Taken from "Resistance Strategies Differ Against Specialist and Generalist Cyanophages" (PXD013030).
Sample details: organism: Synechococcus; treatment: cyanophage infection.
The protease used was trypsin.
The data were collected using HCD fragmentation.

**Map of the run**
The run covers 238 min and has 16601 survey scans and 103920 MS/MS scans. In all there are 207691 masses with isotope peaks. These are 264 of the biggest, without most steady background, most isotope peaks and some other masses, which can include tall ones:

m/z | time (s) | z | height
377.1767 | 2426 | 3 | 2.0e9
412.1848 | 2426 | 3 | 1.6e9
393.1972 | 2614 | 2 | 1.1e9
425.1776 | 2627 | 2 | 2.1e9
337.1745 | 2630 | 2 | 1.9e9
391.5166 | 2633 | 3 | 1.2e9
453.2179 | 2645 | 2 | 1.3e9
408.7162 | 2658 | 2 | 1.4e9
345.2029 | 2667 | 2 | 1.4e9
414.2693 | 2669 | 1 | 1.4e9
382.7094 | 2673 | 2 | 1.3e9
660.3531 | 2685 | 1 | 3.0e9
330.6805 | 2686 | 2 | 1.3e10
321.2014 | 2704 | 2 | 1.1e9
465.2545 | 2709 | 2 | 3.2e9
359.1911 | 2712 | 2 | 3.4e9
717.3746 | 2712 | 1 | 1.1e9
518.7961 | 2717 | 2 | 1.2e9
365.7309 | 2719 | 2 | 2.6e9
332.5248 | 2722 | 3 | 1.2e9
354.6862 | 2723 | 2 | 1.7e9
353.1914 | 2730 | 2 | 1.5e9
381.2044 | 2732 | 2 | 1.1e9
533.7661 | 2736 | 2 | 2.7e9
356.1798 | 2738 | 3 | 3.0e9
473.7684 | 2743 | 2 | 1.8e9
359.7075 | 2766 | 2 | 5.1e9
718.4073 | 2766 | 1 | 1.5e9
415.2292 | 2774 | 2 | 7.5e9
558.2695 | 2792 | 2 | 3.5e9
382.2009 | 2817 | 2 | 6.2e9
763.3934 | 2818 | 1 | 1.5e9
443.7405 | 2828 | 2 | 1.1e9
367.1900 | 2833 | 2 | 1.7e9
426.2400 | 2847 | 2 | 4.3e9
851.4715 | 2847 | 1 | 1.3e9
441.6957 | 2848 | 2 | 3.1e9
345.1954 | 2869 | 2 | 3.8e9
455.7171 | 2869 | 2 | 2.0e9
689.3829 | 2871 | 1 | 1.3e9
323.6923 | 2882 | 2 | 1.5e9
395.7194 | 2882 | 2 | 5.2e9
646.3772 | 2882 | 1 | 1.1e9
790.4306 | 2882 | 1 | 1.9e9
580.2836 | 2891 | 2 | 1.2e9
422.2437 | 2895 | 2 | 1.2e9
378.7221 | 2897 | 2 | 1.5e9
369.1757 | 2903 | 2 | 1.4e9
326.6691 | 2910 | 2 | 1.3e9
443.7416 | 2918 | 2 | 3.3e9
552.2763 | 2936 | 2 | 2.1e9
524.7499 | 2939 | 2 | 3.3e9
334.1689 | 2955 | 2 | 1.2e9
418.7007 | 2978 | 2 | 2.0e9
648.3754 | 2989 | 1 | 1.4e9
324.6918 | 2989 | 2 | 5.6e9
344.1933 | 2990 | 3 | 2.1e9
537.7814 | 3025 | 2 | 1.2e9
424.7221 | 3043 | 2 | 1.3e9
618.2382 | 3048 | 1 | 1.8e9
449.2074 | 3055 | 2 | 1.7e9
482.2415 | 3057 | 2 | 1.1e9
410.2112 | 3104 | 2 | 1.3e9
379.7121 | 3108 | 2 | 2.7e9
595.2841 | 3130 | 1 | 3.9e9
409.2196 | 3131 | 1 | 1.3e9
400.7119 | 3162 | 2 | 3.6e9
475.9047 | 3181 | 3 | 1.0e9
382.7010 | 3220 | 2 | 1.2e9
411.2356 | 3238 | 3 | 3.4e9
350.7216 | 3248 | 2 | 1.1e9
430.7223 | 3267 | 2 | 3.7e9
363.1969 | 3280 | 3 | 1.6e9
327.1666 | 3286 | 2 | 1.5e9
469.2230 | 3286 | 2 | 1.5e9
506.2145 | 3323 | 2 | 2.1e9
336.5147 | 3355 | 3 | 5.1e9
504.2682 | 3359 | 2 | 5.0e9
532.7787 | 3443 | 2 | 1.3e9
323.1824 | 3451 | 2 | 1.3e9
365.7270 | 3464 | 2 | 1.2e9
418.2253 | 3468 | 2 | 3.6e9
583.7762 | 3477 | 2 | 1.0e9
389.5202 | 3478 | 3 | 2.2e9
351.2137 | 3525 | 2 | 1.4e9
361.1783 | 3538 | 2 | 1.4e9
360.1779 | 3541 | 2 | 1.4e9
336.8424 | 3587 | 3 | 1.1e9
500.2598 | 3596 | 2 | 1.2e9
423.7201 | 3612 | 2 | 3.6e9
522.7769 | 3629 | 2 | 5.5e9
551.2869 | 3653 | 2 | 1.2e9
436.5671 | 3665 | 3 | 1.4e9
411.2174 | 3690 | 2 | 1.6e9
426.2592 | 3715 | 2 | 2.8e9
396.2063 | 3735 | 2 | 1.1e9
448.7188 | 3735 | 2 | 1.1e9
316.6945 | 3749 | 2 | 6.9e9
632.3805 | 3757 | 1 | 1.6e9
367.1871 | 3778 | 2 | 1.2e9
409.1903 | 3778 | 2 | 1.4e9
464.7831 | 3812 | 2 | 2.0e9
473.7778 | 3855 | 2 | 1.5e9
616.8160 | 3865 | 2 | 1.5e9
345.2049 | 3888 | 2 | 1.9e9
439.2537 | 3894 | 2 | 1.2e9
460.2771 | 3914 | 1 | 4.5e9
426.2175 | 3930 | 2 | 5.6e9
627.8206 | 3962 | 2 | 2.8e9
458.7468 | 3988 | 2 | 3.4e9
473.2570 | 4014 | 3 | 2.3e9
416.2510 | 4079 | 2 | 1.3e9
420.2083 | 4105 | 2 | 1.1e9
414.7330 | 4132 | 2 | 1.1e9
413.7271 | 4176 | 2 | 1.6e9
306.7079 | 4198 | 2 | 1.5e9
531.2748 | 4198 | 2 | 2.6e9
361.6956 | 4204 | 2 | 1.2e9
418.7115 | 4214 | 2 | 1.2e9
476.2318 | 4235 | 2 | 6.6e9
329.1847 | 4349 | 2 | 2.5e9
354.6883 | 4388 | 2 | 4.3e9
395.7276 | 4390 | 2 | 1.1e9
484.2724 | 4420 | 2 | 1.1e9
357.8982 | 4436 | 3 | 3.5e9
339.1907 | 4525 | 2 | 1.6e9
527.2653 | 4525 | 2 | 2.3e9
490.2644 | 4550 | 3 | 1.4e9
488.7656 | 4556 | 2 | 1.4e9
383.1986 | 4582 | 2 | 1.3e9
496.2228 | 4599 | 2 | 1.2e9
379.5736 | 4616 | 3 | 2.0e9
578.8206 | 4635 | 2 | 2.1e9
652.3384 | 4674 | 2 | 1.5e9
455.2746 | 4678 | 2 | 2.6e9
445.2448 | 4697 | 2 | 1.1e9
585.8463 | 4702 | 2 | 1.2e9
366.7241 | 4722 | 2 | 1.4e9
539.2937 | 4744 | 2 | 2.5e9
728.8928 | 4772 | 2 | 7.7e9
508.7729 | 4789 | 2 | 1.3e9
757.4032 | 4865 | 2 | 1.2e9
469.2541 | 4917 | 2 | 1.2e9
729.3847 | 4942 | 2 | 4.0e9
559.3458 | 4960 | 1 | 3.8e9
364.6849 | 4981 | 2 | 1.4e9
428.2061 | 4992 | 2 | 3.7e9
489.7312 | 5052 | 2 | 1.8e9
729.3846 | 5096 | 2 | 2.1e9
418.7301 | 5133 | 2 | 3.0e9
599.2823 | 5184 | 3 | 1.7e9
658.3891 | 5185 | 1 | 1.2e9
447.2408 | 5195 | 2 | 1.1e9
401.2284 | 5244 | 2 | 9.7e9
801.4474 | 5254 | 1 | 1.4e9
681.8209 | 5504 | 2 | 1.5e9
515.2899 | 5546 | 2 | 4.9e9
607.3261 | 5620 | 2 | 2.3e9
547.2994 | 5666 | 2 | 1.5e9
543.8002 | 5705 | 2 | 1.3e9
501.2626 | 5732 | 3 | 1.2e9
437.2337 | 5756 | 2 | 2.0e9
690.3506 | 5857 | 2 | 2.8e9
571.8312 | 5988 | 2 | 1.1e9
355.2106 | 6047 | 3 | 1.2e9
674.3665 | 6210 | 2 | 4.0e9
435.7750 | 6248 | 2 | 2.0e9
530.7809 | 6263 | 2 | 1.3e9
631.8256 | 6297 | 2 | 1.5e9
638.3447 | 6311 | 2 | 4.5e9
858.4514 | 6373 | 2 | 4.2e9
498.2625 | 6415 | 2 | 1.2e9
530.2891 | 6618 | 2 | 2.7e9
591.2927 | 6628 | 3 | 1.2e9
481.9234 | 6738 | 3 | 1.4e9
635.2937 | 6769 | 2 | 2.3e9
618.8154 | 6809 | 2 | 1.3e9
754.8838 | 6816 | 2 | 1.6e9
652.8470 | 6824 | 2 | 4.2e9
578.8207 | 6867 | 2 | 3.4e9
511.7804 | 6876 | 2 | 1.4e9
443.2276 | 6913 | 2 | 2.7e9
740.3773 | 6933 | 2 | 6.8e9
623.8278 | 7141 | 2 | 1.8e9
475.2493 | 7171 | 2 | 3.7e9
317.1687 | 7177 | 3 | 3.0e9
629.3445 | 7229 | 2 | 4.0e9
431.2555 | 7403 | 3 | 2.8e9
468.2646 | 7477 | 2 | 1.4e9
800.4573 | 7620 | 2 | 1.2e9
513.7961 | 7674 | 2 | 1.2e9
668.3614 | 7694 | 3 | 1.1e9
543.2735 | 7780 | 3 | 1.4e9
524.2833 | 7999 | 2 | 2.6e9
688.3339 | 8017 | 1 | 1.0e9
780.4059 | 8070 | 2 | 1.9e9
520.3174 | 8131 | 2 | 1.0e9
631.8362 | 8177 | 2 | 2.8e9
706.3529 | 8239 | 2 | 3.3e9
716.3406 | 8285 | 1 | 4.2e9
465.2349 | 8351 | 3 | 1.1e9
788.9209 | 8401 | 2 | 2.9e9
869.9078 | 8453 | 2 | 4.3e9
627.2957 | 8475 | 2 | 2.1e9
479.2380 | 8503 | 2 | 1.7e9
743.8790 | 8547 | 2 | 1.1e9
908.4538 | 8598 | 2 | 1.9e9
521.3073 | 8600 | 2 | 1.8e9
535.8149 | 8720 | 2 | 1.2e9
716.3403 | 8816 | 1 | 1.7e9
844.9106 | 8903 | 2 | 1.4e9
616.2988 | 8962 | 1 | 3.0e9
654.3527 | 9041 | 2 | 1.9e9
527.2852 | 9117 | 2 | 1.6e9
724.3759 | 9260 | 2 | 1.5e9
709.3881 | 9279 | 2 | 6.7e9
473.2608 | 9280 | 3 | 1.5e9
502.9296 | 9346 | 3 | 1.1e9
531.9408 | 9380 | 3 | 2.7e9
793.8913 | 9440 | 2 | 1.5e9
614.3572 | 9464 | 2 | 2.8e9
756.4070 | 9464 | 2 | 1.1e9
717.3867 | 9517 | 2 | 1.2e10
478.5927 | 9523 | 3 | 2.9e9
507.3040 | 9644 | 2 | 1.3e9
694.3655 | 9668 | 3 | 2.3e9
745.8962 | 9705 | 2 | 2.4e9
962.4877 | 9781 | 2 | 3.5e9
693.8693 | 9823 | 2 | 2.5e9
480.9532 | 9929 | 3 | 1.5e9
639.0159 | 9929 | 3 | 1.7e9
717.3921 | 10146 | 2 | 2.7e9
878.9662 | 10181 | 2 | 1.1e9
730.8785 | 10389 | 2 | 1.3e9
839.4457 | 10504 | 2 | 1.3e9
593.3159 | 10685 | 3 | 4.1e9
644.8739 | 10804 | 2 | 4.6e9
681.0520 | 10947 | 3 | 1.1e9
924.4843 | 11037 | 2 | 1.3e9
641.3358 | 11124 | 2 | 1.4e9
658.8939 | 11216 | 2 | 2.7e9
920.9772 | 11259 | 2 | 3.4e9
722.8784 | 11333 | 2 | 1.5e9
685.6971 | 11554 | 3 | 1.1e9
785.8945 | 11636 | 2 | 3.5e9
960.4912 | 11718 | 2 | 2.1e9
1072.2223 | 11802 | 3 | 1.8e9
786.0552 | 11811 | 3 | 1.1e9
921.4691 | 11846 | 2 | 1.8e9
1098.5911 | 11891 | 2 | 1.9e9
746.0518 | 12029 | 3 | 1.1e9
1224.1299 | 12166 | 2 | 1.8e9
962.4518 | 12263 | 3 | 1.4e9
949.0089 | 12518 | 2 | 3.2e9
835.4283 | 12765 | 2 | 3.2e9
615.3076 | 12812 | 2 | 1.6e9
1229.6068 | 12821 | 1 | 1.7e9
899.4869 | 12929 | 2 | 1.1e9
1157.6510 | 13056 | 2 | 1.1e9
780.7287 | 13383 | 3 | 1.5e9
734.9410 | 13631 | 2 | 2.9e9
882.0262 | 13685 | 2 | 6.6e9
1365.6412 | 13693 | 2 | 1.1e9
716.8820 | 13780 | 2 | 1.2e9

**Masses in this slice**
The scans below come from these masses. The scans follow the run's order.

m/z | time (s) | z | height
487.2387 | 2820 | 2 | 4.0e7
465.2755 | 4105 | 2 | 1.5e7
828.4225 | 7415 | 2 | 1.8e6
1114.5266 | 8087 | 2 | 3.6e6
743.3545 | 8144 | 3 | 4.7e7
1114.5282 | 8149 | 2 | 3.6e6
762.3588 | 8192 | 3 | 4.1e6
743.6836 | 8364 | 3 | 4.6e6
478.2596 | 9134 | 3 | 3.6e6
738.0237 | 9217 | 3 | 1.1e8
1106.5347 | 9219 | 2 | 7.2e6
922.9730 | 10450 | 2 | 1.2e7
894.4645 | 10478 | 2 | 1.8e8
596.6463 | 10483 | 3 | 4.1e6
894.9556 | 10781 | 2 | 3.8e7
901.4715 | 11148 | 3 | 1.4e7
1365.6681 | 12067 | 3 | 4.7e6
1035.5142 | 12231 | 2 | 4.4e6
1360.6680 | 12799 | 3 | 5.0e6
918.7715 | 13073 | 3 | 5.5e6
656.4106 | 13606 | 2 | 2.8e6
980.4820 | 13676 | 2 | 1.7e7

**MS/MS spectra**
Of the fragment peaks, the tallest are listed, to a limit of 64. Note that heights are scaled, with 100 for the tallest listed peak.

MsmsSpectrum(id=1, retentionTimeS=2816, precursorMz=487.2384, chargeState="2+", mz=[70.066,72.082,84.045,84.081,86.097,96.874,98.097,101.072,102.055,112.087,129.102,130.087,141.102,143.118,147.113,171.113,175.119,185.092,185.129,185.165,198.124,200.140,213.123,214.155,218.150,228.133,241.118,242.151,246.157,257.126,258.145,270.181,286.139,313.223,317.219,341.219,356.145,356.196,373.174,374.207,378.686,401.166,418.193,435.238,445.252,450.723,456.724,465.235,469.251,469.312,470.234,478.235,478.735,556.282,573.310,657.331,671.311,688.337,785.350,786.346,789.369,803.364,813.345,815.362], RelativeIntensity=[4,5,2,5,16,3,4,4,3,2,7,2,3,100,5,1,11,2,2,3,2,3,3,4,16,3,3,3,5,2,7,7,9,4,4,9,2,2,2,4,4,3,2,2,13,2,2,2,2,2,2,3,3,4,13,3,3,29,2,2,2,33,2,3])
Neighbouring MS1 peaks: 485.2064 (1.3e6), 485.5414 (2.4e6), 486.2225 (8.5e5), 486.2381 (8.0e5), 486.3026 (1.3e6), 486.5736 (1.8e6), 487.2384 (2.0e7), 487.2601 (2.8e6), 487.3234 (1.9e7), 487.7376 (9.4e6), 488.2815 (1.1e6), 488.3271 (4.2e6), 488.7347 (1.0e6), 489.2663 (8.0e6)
Peptide: [Carbamidomethyl]-LDDQAQAR (prob. 0.85)
Ion assignments: 84.05 imm(Q-NH3) | 86.10 imm(L/I) | 101.07 imm(Q) | 112.09 imm(R-NH3) | 143.12 a1 | 171.11 b1 | 175.12 y1 | 246.16 y2 | 258.15 a2 | 286.14 b2 | 373.17 a3 | 401.17 b3 | 445.25 y4 | 478.24 precursor-H2O++ | 478.74 precursor-H2O++ M+1 | 556.28 y5-NH3 | 573.31 y5 | 671.31 y6-NH3 | 688.34 y6 | 785.35 y7-H2O | 803.36 y7

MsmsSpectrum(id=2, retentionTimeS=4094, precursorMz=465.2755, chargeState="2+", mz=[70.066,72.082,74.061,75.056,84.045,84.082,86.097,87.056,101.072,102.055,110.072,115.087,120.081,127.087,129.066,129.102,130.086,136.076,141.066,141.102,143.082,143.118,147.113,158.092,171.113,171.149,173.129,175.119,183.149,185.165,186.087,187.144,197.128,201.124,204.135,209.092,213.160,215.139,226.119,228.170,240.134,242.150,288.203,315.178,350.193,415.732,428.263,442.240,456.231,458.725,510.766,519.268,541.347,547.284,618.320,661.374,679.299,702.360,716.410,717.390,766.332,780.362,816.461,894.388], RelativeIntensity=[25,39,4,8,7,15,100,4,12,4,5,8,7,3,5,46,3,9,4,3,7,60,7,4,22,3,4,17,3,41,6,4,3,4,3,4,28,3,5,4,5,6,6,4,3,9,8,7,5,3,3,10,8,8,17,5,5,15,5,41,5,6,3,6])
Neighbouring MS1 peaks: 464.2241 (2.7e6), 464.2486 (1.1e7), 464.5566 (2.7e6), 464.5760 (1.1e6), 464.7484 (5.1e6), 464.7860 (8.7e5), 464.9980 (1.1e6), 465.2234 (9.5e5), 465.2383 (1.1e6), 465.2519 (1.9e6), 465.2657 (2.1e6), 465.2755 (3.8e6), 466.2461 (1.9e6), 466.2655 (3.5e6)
Peptide: IVVATQ[Deamidated]AAR (prob. 0.95)
Ion assignments: 72.08 imm(V) | 74.06 imm(T) | 86.10 imm(L/I) | 115.09 internal AA-CO | 143.08 internal AA | 143.12 internal VA-CO | 158.09 y1-NH3 | 171.11 internal VA | 175.12 y1 | 185.17 a2 | 213.16 b2 | 350.19 y7-H2O++ | 547.28 y5 | 618.32 y6 | 717.39 y7 | 816.46 y8

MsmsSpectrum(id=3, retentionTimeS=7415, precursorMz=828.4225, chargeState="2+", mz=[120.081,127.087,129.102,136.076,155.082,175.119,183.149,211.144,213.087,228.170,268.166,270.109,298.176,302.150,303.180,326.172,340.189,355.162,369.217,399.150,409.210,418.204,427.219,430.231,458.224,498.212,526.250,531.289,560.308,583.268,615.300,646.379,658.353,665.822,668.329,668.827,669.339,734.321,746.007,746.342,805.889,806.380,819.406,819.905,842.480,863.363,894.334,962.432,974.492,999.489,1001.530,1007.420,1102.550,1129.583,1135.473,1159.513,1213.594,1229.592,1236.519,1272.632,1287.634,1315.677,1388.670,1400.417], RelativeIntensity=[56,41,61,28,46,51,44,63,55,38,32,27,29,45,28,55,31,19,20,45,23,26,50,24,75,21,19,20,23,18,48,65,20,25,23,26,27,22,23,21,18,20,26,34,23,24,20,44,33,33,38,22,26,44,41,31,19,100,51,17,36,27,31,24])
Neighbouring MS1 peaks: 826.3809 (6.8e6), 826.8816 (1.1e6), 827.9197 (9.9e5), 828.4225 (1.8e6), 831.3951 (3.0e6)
Peptide: GPITGQQSNELLDAGR (prob. 0.99)
Ion assignments: 127.09 a2 | 155.08 b2 | 175.12 y1 | 268.17 b3 | 303.18 y3 | 369.22 b4 | 418.20 y4 | 531.29 y5 | 819.91 precursor-NH3++ | 974.49 y9 | 1102.55 y10 | 1213.59 y11-NH3 | 1287.63 y12 | 1388.67 y13

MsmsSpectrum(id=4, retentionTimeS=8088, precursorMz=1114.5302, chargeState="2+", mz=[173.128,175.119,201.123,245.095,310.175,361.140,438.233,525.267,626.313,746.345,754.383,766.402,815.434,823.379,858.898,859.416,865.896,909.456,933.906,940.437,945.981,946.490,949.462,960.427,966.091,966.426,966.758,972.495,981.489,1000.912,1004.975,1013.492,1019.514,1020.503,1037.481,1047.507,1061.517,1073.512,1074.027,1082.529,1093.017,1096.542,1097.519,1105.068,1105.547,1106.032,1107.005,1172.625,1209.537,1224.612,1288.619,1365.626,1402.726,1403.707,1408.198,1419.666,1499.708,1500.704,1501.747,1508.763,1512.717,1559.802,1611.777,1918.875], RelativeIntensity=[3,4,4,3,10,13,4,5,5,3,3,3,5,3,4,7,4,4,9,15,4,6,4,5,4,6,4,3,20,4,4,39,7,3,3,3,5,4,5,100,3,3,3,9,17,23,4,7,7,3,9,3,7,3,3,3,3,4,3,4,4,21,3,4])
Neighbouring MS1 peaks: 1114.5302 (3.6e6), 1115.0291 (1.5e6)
Peptide: AMPGM[Oxidation]LVFRPGDANETSGAYK (prob. 0.98)
Ion assignments: 310.18 y2 | 438.23 y4 | 525.27 y5 | 626.31 y6 | 940.44 y9 | 981.49 y19-CH4SO++ | 1004.98 y19-NH3++ | 1013.49 y19++ | 1019.51 b9 | 1082.53 precursor-CH4SO++ | 1209.54 y12 | 1224.61 b12-CH4SO | 1288.62 b12 | 1365.63 y13 | 1512.72 y14 | 1611.78 y15 | 1918.88 b19

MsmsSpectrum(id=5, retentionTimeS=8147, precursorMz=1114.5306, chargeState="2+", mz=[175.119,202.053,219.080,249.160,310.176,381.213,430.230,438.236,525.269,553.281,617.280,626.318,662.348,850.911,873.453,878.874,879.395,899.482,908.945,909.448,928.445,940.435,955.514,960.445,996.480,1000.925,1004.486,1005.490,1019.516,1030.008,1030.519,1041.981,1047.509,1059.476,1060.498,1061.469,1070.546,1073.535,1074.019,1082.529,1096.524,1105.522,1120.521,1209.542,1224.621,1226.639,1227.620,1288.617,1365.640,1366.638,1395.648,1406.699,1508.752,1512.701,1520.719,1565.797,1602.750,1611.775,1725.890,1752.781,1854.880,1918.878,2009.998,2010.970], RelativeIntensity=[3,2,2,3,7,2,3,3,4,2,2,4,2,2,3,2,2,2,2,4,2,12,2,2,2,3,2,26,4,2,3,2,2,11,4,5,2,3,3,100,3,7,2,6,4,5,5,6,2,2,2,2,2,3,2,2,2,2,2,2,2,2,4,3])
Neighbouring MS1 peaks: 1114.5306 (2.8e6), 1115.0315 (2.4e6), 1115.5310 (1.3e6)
Same precursor as scan 4. A modification may sit on another residue here, which would move the fragments between the two sites. Shared peaks include that scan's y4, y5, y6, y9, y12, y13, y14 and y15.
Peptide: AM[Oxidation]PGMLVFRPGDANETSGAYK (prob. 0.99)
Ion assignments: 219.08 b2 | 310.18 y2 | 381.21 y3 | 438.24 y4 | 525.27 y5 | 553.28 b6-CH4SO | 617.28 b6 | 626.32 y6 | 928.45 y17++ | 940.44 y9 | 955.51 b9-CH4SO | 996.48 y19-H2O++ | 1005.49 y19++ | 1019.52 b9 | 1082.53 precursor-CH4SO++ | 1105.52 precursor-H2O++ | 1209.54 y12 | 1224.62 b12-CH4SO | 1288.62 b12 | 1365.64 y13 | 1366.64 y13 M+1 | 1512.70 y14 | 1602.75 b15 | 1611.78 y15 | 1854.88 b19-CH4SO | 1918.88 b19 | 2010.00 y19

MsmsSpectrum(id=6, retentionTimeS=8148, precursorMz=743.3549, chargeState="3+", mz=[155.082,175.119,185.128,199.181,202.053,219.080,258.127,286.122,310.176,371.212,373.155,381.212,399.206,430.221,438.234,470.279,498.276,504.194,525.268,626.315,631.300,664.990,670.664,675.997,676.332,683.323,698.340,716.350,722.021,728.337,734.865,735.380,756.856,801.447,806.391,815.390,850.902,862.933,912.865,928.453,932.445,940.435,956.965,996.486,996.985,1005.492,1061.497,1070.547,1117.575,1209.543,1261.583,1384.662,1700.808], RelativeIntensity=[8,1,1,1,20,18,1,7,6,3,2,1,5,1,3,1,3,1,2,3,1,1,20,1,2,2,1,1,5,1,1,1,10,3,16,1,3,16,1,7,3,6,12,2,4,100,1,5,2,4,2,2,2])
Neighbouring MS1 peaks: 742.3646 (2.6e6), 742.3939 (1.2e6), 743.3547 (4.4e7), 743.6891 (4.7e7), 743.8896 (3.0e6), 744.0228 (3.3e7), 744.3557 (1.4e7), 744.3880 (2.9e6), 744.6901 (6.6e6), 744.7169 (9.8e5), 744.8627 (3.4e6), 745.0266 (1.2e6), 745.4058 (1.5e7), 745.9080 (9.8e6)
The same neutral mass as scan 4, in a different charge state. A modification may sit on another residue here, which would move the fragments between the two sites. Shared peaks include scan 4's y2, y4, y5, y6, y9 and y12.
Peptide: AM[Oxidation]PGMLVFRPGDANETSGAYK (prob. 0.99)
Ion assignments: 155.08 b2-CH4SO | 219.08 b2 | 286.12 internal PGM | 310.18 y2 | 373.16 b4 | 381.21 y3 | 399.21 internal PGML | 438.23 y4 | 498.28 internal PGMLV | 504.19 b5 | 525.27 y5 | 626.32 y6 | 670.66 y19+++ | 683.32 y13++ | 698.34 b7-H2O | 716.35 b7 | 722.02 precursor-CH4SO+++ | 756.86 y14++ | 806.39 y15++ | 862.93 y16++ | 928.45 y17++ | 940.44 y9 | 956.97 y18++ | 996.49 y19-H2O++ | 996.99 y19-NH3++ | 1005.49 y19++ | 1209.54 y12

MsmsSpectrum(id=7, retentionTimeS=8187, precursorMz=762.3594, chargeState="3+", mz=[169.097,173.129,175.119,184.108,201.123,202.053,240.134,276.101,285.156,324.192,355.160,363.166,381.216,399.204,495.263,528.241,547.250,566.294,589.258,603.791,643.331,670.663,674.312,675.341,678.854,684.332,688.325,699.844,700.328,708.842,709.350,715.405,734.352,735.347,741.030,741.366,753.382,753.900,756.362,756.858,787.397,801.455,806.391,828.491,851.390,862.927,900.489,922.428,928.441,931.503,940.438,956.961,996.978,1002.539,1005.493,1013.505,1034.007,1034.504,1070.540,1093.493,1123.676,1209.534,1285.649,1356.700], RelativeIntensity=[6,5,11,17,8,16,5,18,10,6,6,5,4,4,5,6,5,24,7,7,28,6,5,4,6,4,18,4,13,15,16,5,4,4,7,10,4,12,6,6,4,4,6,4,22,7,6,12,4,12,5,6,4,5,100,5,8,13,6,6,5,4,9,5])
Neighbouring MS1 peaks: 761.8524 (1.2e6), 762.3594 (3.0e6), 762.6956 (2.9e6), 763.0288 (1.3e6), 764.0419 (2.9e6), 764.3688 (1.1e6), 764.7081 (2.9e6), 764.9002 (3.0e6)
Compared with scan 5, this peptide measures about 57.01 Da heavier. Shared peaks include that scan's y3, y9, y12, y17++ and y19++.
Peptide: [Carbamidomethyl]-AM[Oxidation]PGMLVFRPGDANETSGAYK (prob. 0.85)
Ion assignments: 276.10 b2 | 381.22 y3 | 399.20 internal PGML | 528.24 y10++ | 670.66 y19+++ | 674.31 b6 | 699.84 b13-H2O++ | 700.33 b13-NH3++ | 708.84 b13++ | 709.35 b13++ M+1 | 741.03 precursor-CH4SO+++ | 741.37 precursor-CH4SO+++ M+1 | 756.36 precursor-H2O+++ | 756.86 y14++ | 806.39 y15++ | 851.39 y8-H2O | 862.93 y16++ | 922.43 y9-H2O | 928.44 y17++ | 940.44 y9 | 956.96 y18++ | 996.98 y19-NH3++ | 1005.49 y19++ | 1209.53 y12

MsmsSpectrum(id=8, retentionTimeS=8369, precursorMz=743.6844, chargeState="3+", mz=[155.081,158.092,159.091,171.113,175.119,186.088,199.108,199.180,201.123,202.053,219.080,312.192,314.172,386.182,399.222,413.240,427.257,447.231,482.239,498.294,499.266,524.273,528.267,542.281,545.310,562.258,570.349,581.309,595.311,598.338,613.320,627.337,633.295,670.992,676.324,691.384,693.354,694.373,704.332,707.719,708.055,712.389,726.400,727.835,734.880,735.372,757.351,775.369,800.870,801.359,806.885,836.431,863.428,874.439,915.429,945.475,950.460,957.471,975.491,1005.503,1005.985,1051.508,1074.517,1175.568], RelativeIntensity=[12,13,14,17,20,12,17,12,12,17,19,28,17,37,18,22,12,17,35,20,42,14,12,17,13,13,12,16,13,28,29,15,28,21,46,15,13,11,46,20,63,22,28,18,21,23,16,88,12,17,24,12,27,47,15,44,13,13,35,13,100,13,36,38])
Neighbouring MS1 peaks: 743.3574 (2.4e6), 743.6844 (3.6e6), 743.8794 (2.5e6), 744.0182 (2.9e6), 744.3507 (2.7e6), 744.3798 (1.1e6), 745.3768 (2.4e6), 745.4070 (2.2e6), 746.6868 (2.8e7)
Peptide: AM[Oxidation]PGMLVFRPGDAN[Deamidated]ETSGAYK (prob. 0.40)
Ion assignments: 155.08 b2-CH4SO | 219.08 b2 | 670.99 y19+++ | 757.35 y14++ | 806.89 y15++ | 1005.99 y19++

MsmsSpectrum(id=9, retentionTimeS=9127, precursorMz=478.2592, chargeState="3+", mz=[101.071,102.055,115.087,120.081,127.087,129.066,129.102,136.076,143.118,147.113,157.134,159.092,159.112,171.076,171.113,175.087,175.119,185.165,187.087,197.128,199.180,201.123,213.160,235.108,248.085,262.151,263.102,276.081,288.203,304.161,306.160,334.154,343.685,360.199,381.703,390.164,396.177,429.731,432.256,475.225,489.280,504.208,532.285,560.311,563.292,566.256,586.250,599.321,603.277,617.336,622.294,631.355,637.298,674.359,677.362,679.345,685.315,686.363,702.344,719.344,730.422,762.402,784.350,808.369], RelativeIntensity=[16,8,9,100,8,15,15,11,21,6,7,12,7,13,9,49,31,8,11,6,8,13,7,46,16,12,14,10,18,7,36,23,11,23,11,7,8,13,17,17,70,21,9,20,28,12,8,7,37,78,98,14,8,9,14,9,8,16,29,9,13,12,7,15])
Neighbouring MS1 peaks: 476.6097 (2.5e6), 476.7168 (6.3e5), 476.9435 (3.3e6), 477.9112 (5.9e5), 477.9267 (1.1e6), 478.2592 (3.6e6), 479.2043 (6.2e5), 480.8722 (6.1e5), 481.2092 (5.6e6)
Peptide: NPYEVVIGAGGLSR with an M+1 precursor (prob. 0.99)
Ion assignments: 102.06 imm(E) | 136.08 imm(Y) | 175.12 y1 | 262.15 y2 | 390.16 internal PYE | 432.26 y4 | 489.28 y5 | 504.21 b4 | 560.31 y6 | 586.25 b5-NH3 | 599.32 y7-H2O | 603.28 b5 | 617.34 y7 | 685.32 b6-NH3 | 702.34 b6 | 730.42 y8

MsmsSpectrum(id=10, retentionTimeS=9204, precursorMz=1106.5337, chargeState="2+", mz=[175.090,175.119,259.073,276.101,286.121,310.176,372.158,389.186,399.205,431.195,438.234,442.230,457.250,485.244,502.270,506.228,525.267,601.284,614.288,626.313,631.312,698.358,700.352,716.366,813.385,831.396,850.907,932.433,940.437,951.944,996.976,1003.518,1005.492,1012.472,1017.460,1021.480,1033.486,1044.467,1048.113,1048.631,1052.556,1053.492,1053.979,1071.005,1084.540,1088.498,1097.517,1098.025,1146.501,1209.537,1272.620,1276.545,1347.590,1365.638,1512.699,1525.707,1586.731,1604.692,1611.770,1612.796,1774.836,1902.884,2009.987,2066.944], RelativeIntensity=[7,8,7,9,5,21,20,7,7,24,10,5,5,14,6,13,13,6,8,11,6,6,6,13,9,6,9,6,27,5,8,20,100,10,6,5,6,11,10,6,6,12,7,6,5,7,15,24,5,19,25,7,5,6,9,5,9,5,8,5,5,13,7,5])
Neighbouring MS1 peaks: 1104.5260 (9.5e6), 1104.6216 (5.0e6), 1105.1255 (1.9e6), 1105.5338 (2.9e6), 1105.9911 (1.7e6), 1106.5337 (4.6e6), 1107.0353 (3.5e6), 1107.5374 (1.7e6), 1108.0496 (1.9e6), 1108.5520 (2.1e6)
Against scan 6, the neutral mass is about 15.99 Da lighter. Recurring here: scan 6's y2, y4, y5, y6, y9, y12 and y19++. Moved by the same mass: that scan's b7 to 700.35.
Peptide: AMPGMLVFRPGDANETSGAYK (prob. 0.99)
Ion assignments: 175.09 a2 | 286.12 internal MPG | 310.18 y2 | 399.21 internal PGML | 438.23 y4 | 525.27 y5 | 601.28 b6 | 626.31 y6 | 700.35 b7 | 940.44 y9 | 951.94 b19++ | 996.98 y19-NH3++ | 1003.52 b9 | 1005.49 y19++ | 1033.49 b20++ | 1071.01 y20++ | 1097.52 precursor-H2O++ | 1098.03 precursor-NH3++ | 1209.54 y12 | 1272.62 b12 | 1365.64 y13 | 1512.70 y14 | 1586.73 b15 | 1611.77 y15 | 1774.84 b17 | 1902.88 b19 | 2009.99 y19

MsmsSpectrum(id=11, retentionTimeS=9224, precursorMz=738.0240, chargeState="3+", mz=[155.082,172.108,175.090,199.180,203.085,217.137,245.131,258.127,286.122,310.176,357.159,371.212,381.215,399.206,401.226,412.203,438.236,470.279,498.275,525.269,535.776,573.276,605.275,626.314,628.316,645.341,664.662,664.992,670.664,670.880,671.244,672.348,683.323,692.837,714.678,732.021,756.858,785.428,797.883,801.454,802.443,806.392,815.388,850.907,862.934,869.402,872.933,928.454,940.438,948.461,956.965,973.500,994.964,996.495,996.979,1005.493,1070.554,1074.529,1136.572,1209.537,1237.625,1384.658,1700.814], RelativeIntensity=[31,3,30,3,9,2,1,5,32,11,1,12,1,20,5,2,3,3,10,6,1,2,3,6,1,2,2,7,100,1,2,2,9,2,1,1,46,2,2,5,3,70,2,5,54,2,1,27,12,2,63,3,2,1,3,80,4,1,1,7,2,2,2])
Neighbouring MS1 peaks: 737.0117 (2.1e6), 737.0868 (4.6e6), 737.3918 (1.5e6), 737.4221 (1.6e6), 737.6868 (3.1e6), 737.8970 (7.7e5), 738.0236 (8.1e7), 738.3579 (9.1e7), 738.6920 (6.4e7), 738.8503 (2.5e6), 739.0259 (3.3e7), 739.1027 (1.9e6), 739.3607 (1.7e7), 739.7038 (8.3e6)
Same neutral mass as scan 10, in a different charge state and at about the same time. The peaks in common include that scan's y2, y4, y5, y6, y9, y12 and y19++.
Peptide: AMPGMLVFRPGDANETSGAYK (prob. 0.99)
Ion assignments: 155.08 internal PG | 175.09 a2 | 203.09 b2 | 217.14 internal ML-CO | 245.13 internal ML | 286.12 internal MPG | 310.18 y2 | 357.16 b4 | 381.22 y3 | 399.21 internal PGML | 438.24 y4 | 498.28 internal PGMLV | 525.27 y5 | 605.28 y12++ | 626.31 y6 | 645.34 internal PGMLVF | 670.66 y19+++ | 683.32 y13++ | 732.02 precursor-H2O+++ | 756.86 y14++ | 797.88 y15-NH3++ | 806.39 y15++ | 862.93 y16++ | 869.40 y8 | 928.45 y17++ | 940.44 y9 | 956.97 y18++ | 996.50 y19-H2O++ | 996.98 y19-NH3++ | 1005.49 y19++ | 1209.54 y12

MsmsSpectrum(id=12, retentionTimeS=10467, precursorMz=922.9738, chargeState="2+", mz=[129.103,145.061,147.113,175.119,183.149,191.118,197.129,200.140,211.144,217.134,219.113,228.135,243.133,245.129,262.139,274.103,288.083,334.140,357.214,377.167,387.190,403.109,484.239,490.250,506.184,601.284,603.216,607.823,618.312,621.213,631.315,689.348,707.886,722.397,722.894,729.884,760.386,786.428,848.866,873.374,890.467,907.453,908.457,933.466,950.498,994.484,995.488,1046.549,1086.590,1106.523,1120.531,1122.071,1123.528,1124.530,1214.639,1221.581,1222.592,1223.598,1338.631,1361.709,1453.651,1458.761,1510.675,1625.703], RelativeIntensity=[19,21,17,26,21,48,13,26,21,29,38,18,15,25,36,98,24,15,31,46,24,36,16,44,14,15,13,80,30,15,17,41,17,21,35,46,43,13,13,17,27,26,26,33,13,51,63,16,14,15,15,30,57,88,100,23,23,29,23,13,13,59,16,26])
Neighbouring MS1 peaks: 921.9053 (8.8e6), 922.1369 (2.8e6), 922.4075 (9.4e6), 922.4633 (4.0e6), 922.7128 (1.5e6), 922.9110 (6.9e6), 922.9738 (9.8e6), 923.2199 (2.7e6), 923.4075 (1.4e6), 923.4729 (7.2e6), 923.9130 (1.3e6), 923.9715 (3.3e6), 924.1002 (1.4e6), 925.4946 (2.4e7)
Peptide: SGELPFPAINVND[Carbamidomethyl]SVTK (prob. 0.65)
Ion assignments: 129.10 y1-H2O | 145.06 b2 | 147.11 y1 | 274.10 b3 | 387.19 b4 | 484.24 b5 | 607.82 y11++ | 631.32 b6 | 729.88 y13++ | 786.43 y14++ | 933.47 y8 | 1046.55 y9 | 1214.64 y11 | 1361.71 y12 | 1458.76 y13

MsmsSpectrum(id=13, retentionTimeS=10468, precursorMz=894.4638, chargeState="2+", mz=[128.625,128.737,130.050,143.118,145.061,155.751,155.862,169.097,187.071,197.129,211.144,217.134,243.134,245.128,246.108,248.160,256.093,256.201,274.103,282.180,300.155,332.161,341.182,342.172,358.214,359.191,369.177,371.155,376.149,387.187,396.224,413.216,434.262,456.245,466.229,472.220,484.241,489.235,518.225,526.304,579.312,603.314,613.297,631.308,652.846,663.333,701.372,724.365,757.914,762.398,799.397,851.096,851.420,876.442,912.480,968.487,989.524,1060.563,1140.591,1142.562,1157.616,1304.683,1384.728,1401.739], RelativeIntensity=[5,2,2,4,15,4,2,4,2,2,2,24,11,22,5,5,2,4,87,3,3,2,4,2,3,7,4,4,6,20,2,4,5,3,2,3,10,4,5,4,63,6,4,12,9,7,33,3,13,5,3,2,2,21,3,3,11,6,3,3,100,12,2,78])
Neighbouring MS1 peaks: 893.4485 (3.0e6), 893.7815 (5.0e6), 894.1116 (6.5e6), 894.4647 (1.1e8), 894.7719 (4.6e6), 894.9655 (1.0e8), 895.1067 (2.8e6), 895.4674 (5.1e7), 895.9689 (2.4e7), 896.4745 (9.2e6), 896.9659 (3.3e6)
Peptide: SGELPFPAINVNDSVTK (prob. 0.99)
Ion assignments: 145.06 b2 | 169.10 internal PA | 187.07 internal GE | 211.14 internal LP | 217.13 internal PF-CO | 243.13 internal EL | 245.13 internal PF | 246.11 a3 | 248.16 y2 | 256.09 b3-H2O | 274.10 b3 | 282.18 internal PAI | 300.16 internal GEL | 358.21 internal LPF | 359.19 a4 | 369.18 b4-H2O | 387.19 b4 | 396.22 internal PAIN | 413.22 internal PFPA | 434.26 y4 | 456.25 a5 | 466.23 b5-H2O | 484.24 b5 | 526.30 internal PFPAI | 579.31 y11++ | 603.31 a6 | 613.30 b6-H2O | 631.31 b6 | 652.85 y12++ | 663.33 y6 | 701.37 y13++ | 757.91 y14++ | 762.40 y7 | 799.40 b8 | 876.44 y8 | 912.48 b9 | 989.52 y9 | 1060.56 y10 | 1140.59 y11-NH3 | 1157.62 y11 | 1304.68 y12 | 1401.74 y13

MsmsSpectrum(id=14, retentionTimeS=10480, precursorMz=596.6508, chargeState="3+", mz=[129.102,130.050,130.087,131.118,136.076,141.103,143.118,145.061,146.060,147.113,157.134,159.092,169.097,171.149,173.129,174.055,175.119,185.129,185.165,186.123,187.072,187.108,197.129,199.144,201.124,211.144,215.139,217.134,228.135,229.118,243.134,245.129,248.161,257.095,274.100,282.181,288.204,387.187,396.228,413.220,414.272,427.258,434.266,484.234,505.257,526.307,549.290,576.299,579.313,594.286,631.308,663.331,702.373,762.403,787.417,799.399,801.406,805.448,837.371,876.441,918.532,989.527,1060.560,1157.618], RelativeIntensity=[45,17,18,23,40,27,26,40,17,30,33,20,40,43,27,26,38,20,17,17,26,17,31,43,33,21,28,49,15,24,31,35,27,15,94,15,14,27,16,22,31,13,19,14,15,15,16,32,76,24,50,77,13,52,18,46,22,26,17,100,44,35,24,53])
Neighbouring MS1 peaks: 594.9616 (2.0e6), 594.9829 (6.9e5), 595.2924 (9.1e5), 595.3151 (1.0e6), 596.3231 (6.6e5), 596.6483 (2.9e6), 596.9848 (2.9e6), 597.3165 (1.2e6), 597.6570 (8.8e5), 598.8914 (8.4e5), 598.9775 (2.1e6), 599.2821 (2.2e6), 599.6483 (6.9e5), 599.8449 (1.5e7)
Same neutral mass as scan 13, at another charge and at about the same time. Recurring here: scan 13's y4, y6, y7, y8, y9, y10, y11 and y11++.
Peptide: SGELPFPAINVNDSVTK (prob. 0.90)
Ion assignments: 129.10 y1-H2O | 130.09 y1-NH3 | 141.10 internal PA-CO | 145.06 b2 | 147.11 y1 | 157.13 internal AI-CO | 169.10 internal PA | 173.13 internal VT-CO | 185.13 internal AI | 187.07 internal GE | 187.11 internal SV | 201.12 internal VT | 211.14 internal LP | 215.14 internal EL-CO | 217.13 internal PF-CO | 228.14 internal IN | 243.13 internal EL | 245.13 internal PF | 248.16 y2 | 274.10 b3 | 282.18 internal PAI | 387.19 b4 | 396.23 internal PAIN | 413.22 internal PFPA | 434.27 y4 | 549.29 y5 | 579.31 y11++ | 631.31 b6 | 663.33 y6 | 762.40 y7 | 799.40 b8 | 876.44 y8 | 989.53 y9 | 1060.56 y10 | 1157.62 y11

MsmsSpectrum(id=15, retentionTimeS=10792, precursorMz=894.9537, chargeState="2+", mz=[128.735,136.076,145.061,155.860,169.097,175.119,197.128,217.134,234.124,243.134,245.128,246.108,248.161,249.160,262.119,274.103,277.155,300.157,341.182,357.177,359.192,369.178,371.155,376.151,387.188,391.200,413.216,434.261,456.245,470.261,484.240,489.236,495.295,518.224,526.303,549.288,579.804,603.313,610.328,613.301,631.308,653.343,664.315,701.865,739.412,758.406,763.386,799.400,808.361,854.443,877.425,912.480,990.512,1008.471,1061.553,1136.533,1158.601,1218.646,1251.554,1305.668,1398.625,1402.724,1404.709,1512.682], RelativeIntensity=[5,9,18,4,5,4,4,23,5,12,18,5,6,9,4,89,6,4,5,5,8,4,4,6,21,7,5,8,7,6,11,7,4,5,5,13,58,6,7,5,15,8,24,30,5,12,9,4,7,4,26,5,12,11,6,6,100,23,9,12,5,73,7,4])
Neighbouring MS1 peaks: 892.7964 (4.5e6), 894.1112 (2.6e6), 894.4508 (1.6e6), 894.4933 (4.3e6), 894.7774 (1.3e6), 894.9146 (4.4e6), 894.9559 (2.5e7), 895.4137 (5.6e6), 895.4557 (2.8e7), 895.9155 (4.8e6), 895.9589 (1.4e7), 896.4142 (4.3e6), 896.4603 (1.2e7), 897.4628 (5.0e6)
Against scan 14, this peptide measures about 0.96 Da heavier. The peaks in common include that scan's b2, b3, b4, b6, b8, y2, y4 and y5. Moved by the same mass, divided by the ion's charge: scan 14's y11 to 1158.60, y11++ to 579.80.
Peptide: SGELPFPAINVN[Deamidated]DSVTK (prob. 0.99)
Ion assignments: 145.06 b2 | 169.10 internal PA | 217.13 internal PF-CO | 243.13 internal EL | 245.13 internal PF | 246.11 a3 | 248.16 y2 | 274.10 b3 | 300.16 internal GEL | 359.19 a4 | 369.18 b4-H2O | 387.19 b4 | 413.22 internal PFPA | 434.26 y4 | 456.25 a5 | 484.24 b5 | 495.30 internal PAINV | 526.30 internal PFPAI | 549.29 y5 | 579.80 y11++ | 603.31 a6 | 613.30 b6-H2O | 631.31 b6 | 653.34 y12++ | 664.32 y6 | 701.87 y13++ | 758.41 y14++ | 763.39 y7 | 799.40 b8 | 877.43 y8 | 912.48 b9 | 990.51 y9 | 1061.55 y10 | 1158.60 y11 | 1305.67 y12 | 1402.72 y13

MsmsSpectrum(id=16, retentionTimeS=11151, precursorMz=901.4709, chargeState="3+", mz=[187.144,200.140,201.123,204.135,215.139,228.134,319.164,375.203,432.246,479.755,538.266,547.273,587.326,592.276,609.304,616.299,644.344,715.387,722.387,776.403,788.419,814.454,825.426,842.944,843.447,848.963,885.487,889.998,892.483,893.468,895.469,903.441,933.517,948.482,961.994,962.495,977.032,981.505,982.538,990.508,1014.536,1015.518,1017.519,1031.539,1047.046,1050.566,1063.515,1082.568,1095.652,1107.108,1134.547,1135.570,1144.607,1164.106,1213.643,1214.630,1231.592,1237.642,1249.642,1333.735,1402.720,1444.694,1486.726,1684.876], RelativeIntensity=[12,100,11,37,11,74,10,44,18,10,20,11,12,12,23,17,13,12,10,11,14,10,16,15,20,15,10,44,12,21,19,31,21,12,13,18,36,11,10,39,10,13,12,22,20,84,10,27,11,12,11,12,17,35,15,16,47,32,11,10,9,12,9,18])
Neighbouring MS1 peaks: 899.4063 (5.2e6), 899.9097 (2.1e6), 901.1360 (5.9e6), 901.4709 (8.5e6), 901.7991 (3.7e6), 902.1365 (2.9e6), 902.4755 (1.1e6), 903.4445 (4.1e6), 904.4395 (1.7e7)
Peptide: GSTENIFSSPPALLPAQPSLEAYRR with an M+1 precursor (prob. 0.90)
Ion assignments: 644.34 y11++ | 890.00 y16++ | 895.47 precursor-NH3+++ | 933.52 y17++ | 977.03 y18++ | 1050.57 y19++ | 1107.11 y20++

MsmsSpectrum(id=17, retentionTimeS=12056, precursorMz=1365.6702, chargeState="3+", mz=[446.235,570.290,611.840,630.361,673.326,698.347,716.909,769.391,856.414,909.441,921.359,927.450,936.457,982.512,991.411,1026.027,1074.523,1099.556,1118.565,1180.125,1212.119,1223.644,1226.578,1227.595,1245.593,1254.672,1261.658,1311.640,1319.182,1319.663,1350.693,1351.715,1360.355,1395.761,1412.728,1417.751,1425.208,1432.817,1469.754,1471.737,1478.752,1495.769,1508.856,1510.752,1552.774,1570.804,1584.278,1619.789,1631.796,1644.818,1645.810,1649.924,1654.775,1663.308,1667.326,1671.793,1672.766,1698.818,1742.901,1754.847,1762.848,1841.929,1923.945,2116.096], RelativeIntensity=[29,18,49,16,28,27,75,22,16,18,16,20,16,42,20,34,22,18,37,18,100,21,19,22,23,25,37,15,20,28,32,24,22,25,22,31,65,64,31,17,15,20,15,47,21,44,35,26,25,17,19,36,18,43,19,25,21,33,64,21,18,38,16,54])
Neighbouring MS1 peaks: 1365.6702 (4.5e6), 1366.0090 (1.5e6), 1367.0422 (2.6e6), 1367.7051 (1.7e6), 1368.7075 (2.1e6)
Peptide: ALEGAQQASAFGNPDDVPQFSPM[Oxidation]ATDPLPQLDRPLMPR with an M+1 precursor (prob. 0.85)
Ion assignments: 570.29 b6 | 611.84 y10++ | 698.35 b7 | 716.91 y12++ | 769.39 b8 | 856.41 b9 | 909.44 b10-H2O | 927.45 b10 | 982.51 y17++ | 1026.03 y18++ | 1074.52 b11 | 1099.56 y19++ | 1180.13 y21-CH4SO++ | 1212.12 y21++ | 1227.60 b13-H2O | 1245.59 b13 | 1261.66 y22++ | 1319.18 y23++ | 1425.21 y25++ | 1432.82 y12 | 1510.75 y27++ | 1584.28 y28++ | 1619.79 y29++ | 1654.78 y30-NH3++ | 1663.31 y30++ | 1698.82 y31++ | 1762.85 y32++

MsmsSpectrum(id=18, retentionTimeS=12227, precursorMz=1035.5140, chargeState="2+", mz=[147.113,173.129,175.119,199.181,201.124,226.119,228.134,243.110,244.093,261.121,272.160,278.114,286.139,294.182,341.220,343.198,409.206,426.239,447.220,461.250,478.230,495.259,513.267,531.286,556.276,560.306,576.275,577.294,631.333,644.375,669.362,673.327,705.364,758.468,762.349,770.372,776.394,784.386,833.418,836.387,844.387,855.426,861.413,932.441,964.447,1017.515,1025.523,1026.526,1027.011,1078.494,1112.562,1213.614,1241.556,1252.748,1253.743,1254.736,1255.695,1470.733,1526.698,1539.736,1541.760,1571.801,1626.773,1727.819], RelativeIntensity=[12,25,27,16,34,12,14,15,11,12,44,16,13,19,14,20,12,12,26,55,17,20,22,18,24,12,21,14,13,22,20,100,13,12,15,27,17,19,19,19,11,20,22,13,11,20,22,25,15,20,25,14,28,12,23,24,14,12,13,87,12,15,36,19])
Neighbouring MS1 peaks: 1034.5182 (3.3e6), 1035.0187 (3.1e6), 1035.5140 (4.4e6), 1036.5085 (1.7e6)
Peptide: TVAATSPDNTSGLADIFDFK (prob. 0.90)
Ion assignments: 147.11 y1 | 173.13 a2 | 201.12 b2 | 272.16 b3 | 286.14 internal TSP | 294.18 y2 | 343.20 b4 | 409.21 y3 | 426.24 b5-H2O | 513.27 b6-H2O | 556.28 y4 | 669.36 y5 | 770.37 y14++ | 784.39 y6 | 855.43 y7 | 1025.52 y9 | 1026.53 y9 M+1 | 1112.56 y10 | 1213.61 y11 | 1539.74 y14 | 1626.77 y15 | 1727.82 y16

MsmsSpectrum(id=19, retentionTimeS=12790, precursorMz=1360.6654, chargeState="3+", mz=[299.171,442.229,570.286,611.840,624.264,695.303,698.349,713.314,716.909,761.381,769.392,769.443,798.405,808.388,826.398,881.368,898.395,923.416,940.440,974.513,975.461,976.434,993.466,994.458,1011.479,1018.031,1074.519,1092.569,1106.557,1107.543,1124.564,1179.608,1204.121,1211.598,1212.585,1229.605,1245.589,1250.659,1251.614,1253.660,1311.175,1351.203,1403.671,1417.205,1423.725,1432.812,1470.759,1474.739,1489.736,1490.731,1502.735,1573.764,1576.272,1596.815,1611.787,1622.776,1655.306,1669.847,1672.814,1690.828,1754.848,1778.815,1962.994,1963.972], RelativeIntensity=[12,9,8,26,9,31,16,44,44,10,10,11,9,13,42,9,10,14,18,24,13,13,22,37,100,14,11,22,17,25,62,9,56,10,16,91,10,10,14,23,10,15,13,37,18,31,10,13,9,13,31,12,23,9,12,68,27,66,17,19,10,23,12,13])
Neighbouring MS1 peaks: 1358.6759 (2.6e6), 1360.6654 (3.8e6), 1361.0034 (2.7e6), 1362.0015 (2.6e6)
Peptide: ALEGAQQASAFGNPDDVPQFSPMATDPLPQLDRPLMPR with an M+2 precursor (prob. 0.90)
Ion assignments: 442.23 b5 | 570.29 b6 | 611.84 y10++ | 698.35 b7 | 716.91 y12++ | 769.39 b8 | 769.44 y6 | 974.51 y17++ | 1018.03 y18++ | 1074.52 b11 | 1204.12 y21++ | 1245.59 b13 | 1253.66 y22++ | 1311.18 y23++ | 1417.21 y25++ | 1432.81 y12 | 1502.74 y27++ | 1576.27 y28++ | 1611.79 y29++ | 1655.31 y30++ | 1690.83 y31++ | 1754.85 y32++

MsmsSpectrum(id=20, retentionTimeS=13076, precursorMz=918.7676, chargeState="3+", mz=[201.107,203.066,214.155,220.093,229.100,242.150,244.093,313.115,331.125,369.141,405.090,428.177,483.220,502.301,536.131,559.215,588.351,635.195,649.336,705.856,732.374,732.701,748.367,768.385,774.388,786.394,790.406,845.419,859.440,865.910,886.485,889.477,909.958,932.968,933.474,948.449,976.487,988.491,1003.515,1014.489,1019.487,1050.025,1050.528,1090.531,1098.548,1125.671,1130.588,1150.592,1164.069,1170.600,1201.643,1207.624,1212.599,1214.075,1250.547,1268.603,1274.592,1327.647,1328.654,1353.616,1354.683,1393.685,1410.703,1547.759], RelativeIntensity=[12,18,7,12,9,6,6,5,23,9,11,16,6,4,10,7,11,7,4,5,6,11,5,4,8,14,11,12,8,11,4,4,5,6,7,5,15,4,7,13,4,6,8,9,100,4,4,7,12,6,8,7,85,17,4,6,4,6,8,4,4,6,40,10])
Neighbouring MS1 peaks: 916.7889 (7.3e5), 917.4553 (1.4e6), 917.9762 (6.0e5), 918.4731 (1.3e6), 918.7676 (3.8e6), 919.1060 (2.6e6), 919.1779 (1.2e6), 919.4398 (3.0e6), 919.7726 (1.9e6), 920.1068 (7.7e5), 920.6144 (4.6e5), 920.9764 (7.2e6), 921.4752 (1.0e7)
Peptide: SDQPMPFSFGLHPYFNVSDLAQTR (prob. 0.90)
Ion assignments: 201.11 internal PM-CO | 203.07 b2 | 229.10 internal PM | 244.09 internal DQ | 313.12 b3-H2O | 331.13 b3 | 428.18 b4 | 559.22 b5 | 588.35 y5 | 649.34 internal PFSFGL | 705.86 y12++ | 774.39 y13++ | 790.41 y7 | 859.44 y15++ | 889.48 y8 | 932.97 y16++ | 933.47 y16++ M+1 | 976.49 y17++ | 1003.52 y9 | 1050.03 y18++ | 1050.53 y18++ M+1 | 1098.55 y19++ | 1150.59 y10 | 1164.07 y20++ | 1212.60 y21++ | 1393.69 y12-NH3 | 1410.70 y12 | 1547.76 y13

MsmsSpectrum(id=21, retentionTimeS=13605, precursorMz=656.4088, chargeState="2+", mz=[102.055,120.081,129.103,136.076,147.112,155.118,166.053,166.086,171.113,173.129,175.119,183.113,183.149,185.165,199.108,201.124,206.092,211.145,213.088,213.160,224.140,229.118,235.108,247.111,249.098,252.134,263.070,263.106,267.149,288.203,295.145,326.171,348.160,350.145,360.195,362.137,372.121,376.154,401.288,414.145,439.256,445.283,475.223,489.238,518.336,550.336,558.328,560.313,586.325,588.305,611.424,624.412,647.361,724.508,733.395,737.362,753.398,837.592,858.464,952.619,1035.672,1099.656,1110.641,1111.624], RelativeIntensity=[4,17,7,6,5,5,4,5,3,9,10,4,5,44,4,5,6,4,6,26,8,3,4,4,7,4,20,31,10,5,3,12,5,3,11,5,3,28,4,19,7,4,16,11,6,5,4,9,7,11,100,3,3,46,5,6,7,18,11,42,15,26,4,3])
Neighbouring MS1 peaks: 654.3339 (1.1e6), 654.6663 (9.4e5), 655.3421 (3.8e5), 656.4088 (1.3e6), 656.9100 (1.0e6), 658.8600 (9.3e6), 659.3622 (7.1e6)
Peptide: LVM[Oxidation]DLLPLLLR (prob. 0.99)
Ion assignments: 175.12 y1 | 183.15 internal LP-CO | 185.17 a2 | 201.12 internal DL-CO | 211.15 internal LP | 213.16 b2 | 229.12 internal DL | 247.11 internal VM[Oxidation] | 263.07 internal M[Oxidation]D | 288.20 y2 | 360.20 b3 | 362.14 internal VM[Oxidation]D | 376.15 internal M[Oxidation]DL | 401.29 y3 | 439.26 internal DLLP | 475.22 b4 | 489.24 internal M[Oxidation]DLL | 518.34 y9-CH4SO++ | 550.34 y9++ | 560.31 a5 | 588.31 b5 | 611.42 y5 | 624.41 precursor-CH4SO++ | 724.51 y6 | 837.59 y7 | 952.62 y8 | 1099.66 y9

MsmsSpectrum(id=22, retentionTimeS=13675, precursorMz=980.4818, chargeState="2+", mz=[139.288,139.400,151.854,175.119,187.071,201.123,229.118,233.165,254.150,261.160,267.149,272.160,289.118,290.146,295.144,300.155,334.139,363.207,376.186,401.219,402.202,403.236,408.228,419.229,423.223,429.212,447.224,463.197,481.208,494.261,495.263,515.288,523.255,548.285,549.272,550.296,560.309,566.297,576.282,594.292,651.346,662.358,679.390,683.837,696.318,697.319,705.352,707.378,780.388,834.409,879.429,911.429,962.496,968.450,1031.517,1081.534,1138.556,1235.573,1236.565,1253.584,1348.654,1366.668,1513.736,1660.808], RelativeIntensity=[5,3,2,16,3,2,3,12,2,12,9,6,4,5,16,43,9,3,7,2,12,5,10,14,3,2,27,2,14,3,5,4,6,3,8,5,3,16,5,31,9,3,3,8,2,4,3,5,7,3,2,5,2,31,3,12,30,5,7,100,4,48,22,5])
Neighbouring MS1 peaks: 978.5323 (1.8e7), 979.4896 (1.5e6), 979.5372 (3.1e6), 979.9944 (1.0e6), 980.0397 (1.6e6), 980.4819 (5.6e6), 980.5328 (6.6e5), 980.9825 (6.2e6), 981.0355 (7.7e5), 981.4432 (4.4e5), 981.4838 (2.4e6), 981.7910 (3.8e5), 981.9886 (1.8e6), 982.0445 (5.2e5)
Peptide: ADIFFIN[Deamidated]GLGMETFLDR (prob. 0.99)
Ion assignments: 175.12 y1 | 187.07 b2 | 201.12 internal DI-CO | 229.12 internal DI | 233.17 internal IF-CO | 261.16 internal IF | 267.15 internal FF-CO | 272.16 a3 | 290.15 y2 | 295.14 internal FF | 300.16 b3 | 376.19 internal DIF | 408.23 internal IFF | 419.23 a4 | 429.21 b4-H2O | 447.22 b4 | 523.26 internal DIFF | 550.30 y4 | 566.30 a5 | 576.28 b5-H2O | 594.29 b5 | 651.35 y5 | 683.84 y12++ | 707.38 b6 | 780.39 y6 | 879.43 b8 | 911.43 y7 | 968.45 y8 | 1031.52 b10-H2O | 1081.53 y9 | 1138.56 y10 | 1235.57 y11-H2O | 1236.57 y11-NH3 | 1253.58 y11 | 1348.65 y12-H2O | 1366.67 y12 | 1513.74 y13 | 1660.81 y14

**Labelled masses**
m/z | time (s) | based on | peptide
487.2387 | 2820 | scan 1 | [Carbamidomethyl]-LDDQAQAR
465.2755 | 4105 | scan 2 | IVVATQ[Deamidated]AAR
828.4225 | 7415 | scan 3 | GPITGQQSNELLDAGR
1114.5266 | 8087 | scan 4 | AMPGM[Oxidation]LVFRPGDANETSGAYK
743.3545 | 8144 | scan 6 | AM[Oxidation]PGMLVFRPGDANETSGAYK
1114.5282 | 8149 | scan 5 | AM[Oxidation]PGMLVFRPGDANETSGAYK
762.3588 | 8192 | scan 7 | [Carbamidomethyl]-AM[Oxidation]PGMLVFRPGDANETSGAYK
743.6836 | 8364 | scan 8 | AM[Oxidation]PGMLVFRPGDAN[Deamidated]ETSGAYK (only a guess)
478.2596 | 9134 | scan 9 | NPYEVVIGAGGLSR with an M+1 precursor
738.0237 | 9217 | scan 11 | AMPGMLVFRPGDANETSGAYK
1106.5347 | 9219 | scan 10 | AMPGMLVFRPGDANETSGAYK
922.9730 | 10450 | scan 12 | SGELPFPAINVND[Carbamidomethyl]SVTK (uncertain)
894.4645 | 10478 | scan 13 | SGELPFPAINVNDSVTK
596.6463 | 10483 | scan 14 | SGELPFPAINVNDSVTK
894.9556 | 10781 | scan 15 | SGELPFPAINVN[Deamidated]DSVTK
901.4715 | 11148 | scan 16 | GSTENIFSSPPALLPAQPSLEAYRR with an M+1 precursor
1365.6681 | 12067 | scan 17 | ALEGAQQASAFGNPDDVPQFSPM[Oxidation]ATDPLPQLDRPLMPR with an M+1 precursor
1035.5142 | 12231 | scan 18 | TVAATSPDNTSGLADIFDFK
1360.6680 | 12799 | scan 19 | ALEGAQQASAFGNPDDVPQFSPMATDPLPQLDRPLMPR with an M+2 precursor
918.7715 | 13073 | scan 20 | SDQPMPFSFGLHPYFNVSDLAQTR
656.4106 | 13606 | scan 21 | LVM[Oxidation]DLLPLLLR
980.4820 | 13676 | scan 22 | ADIFFIN[Deamidated]GLGMETFLDR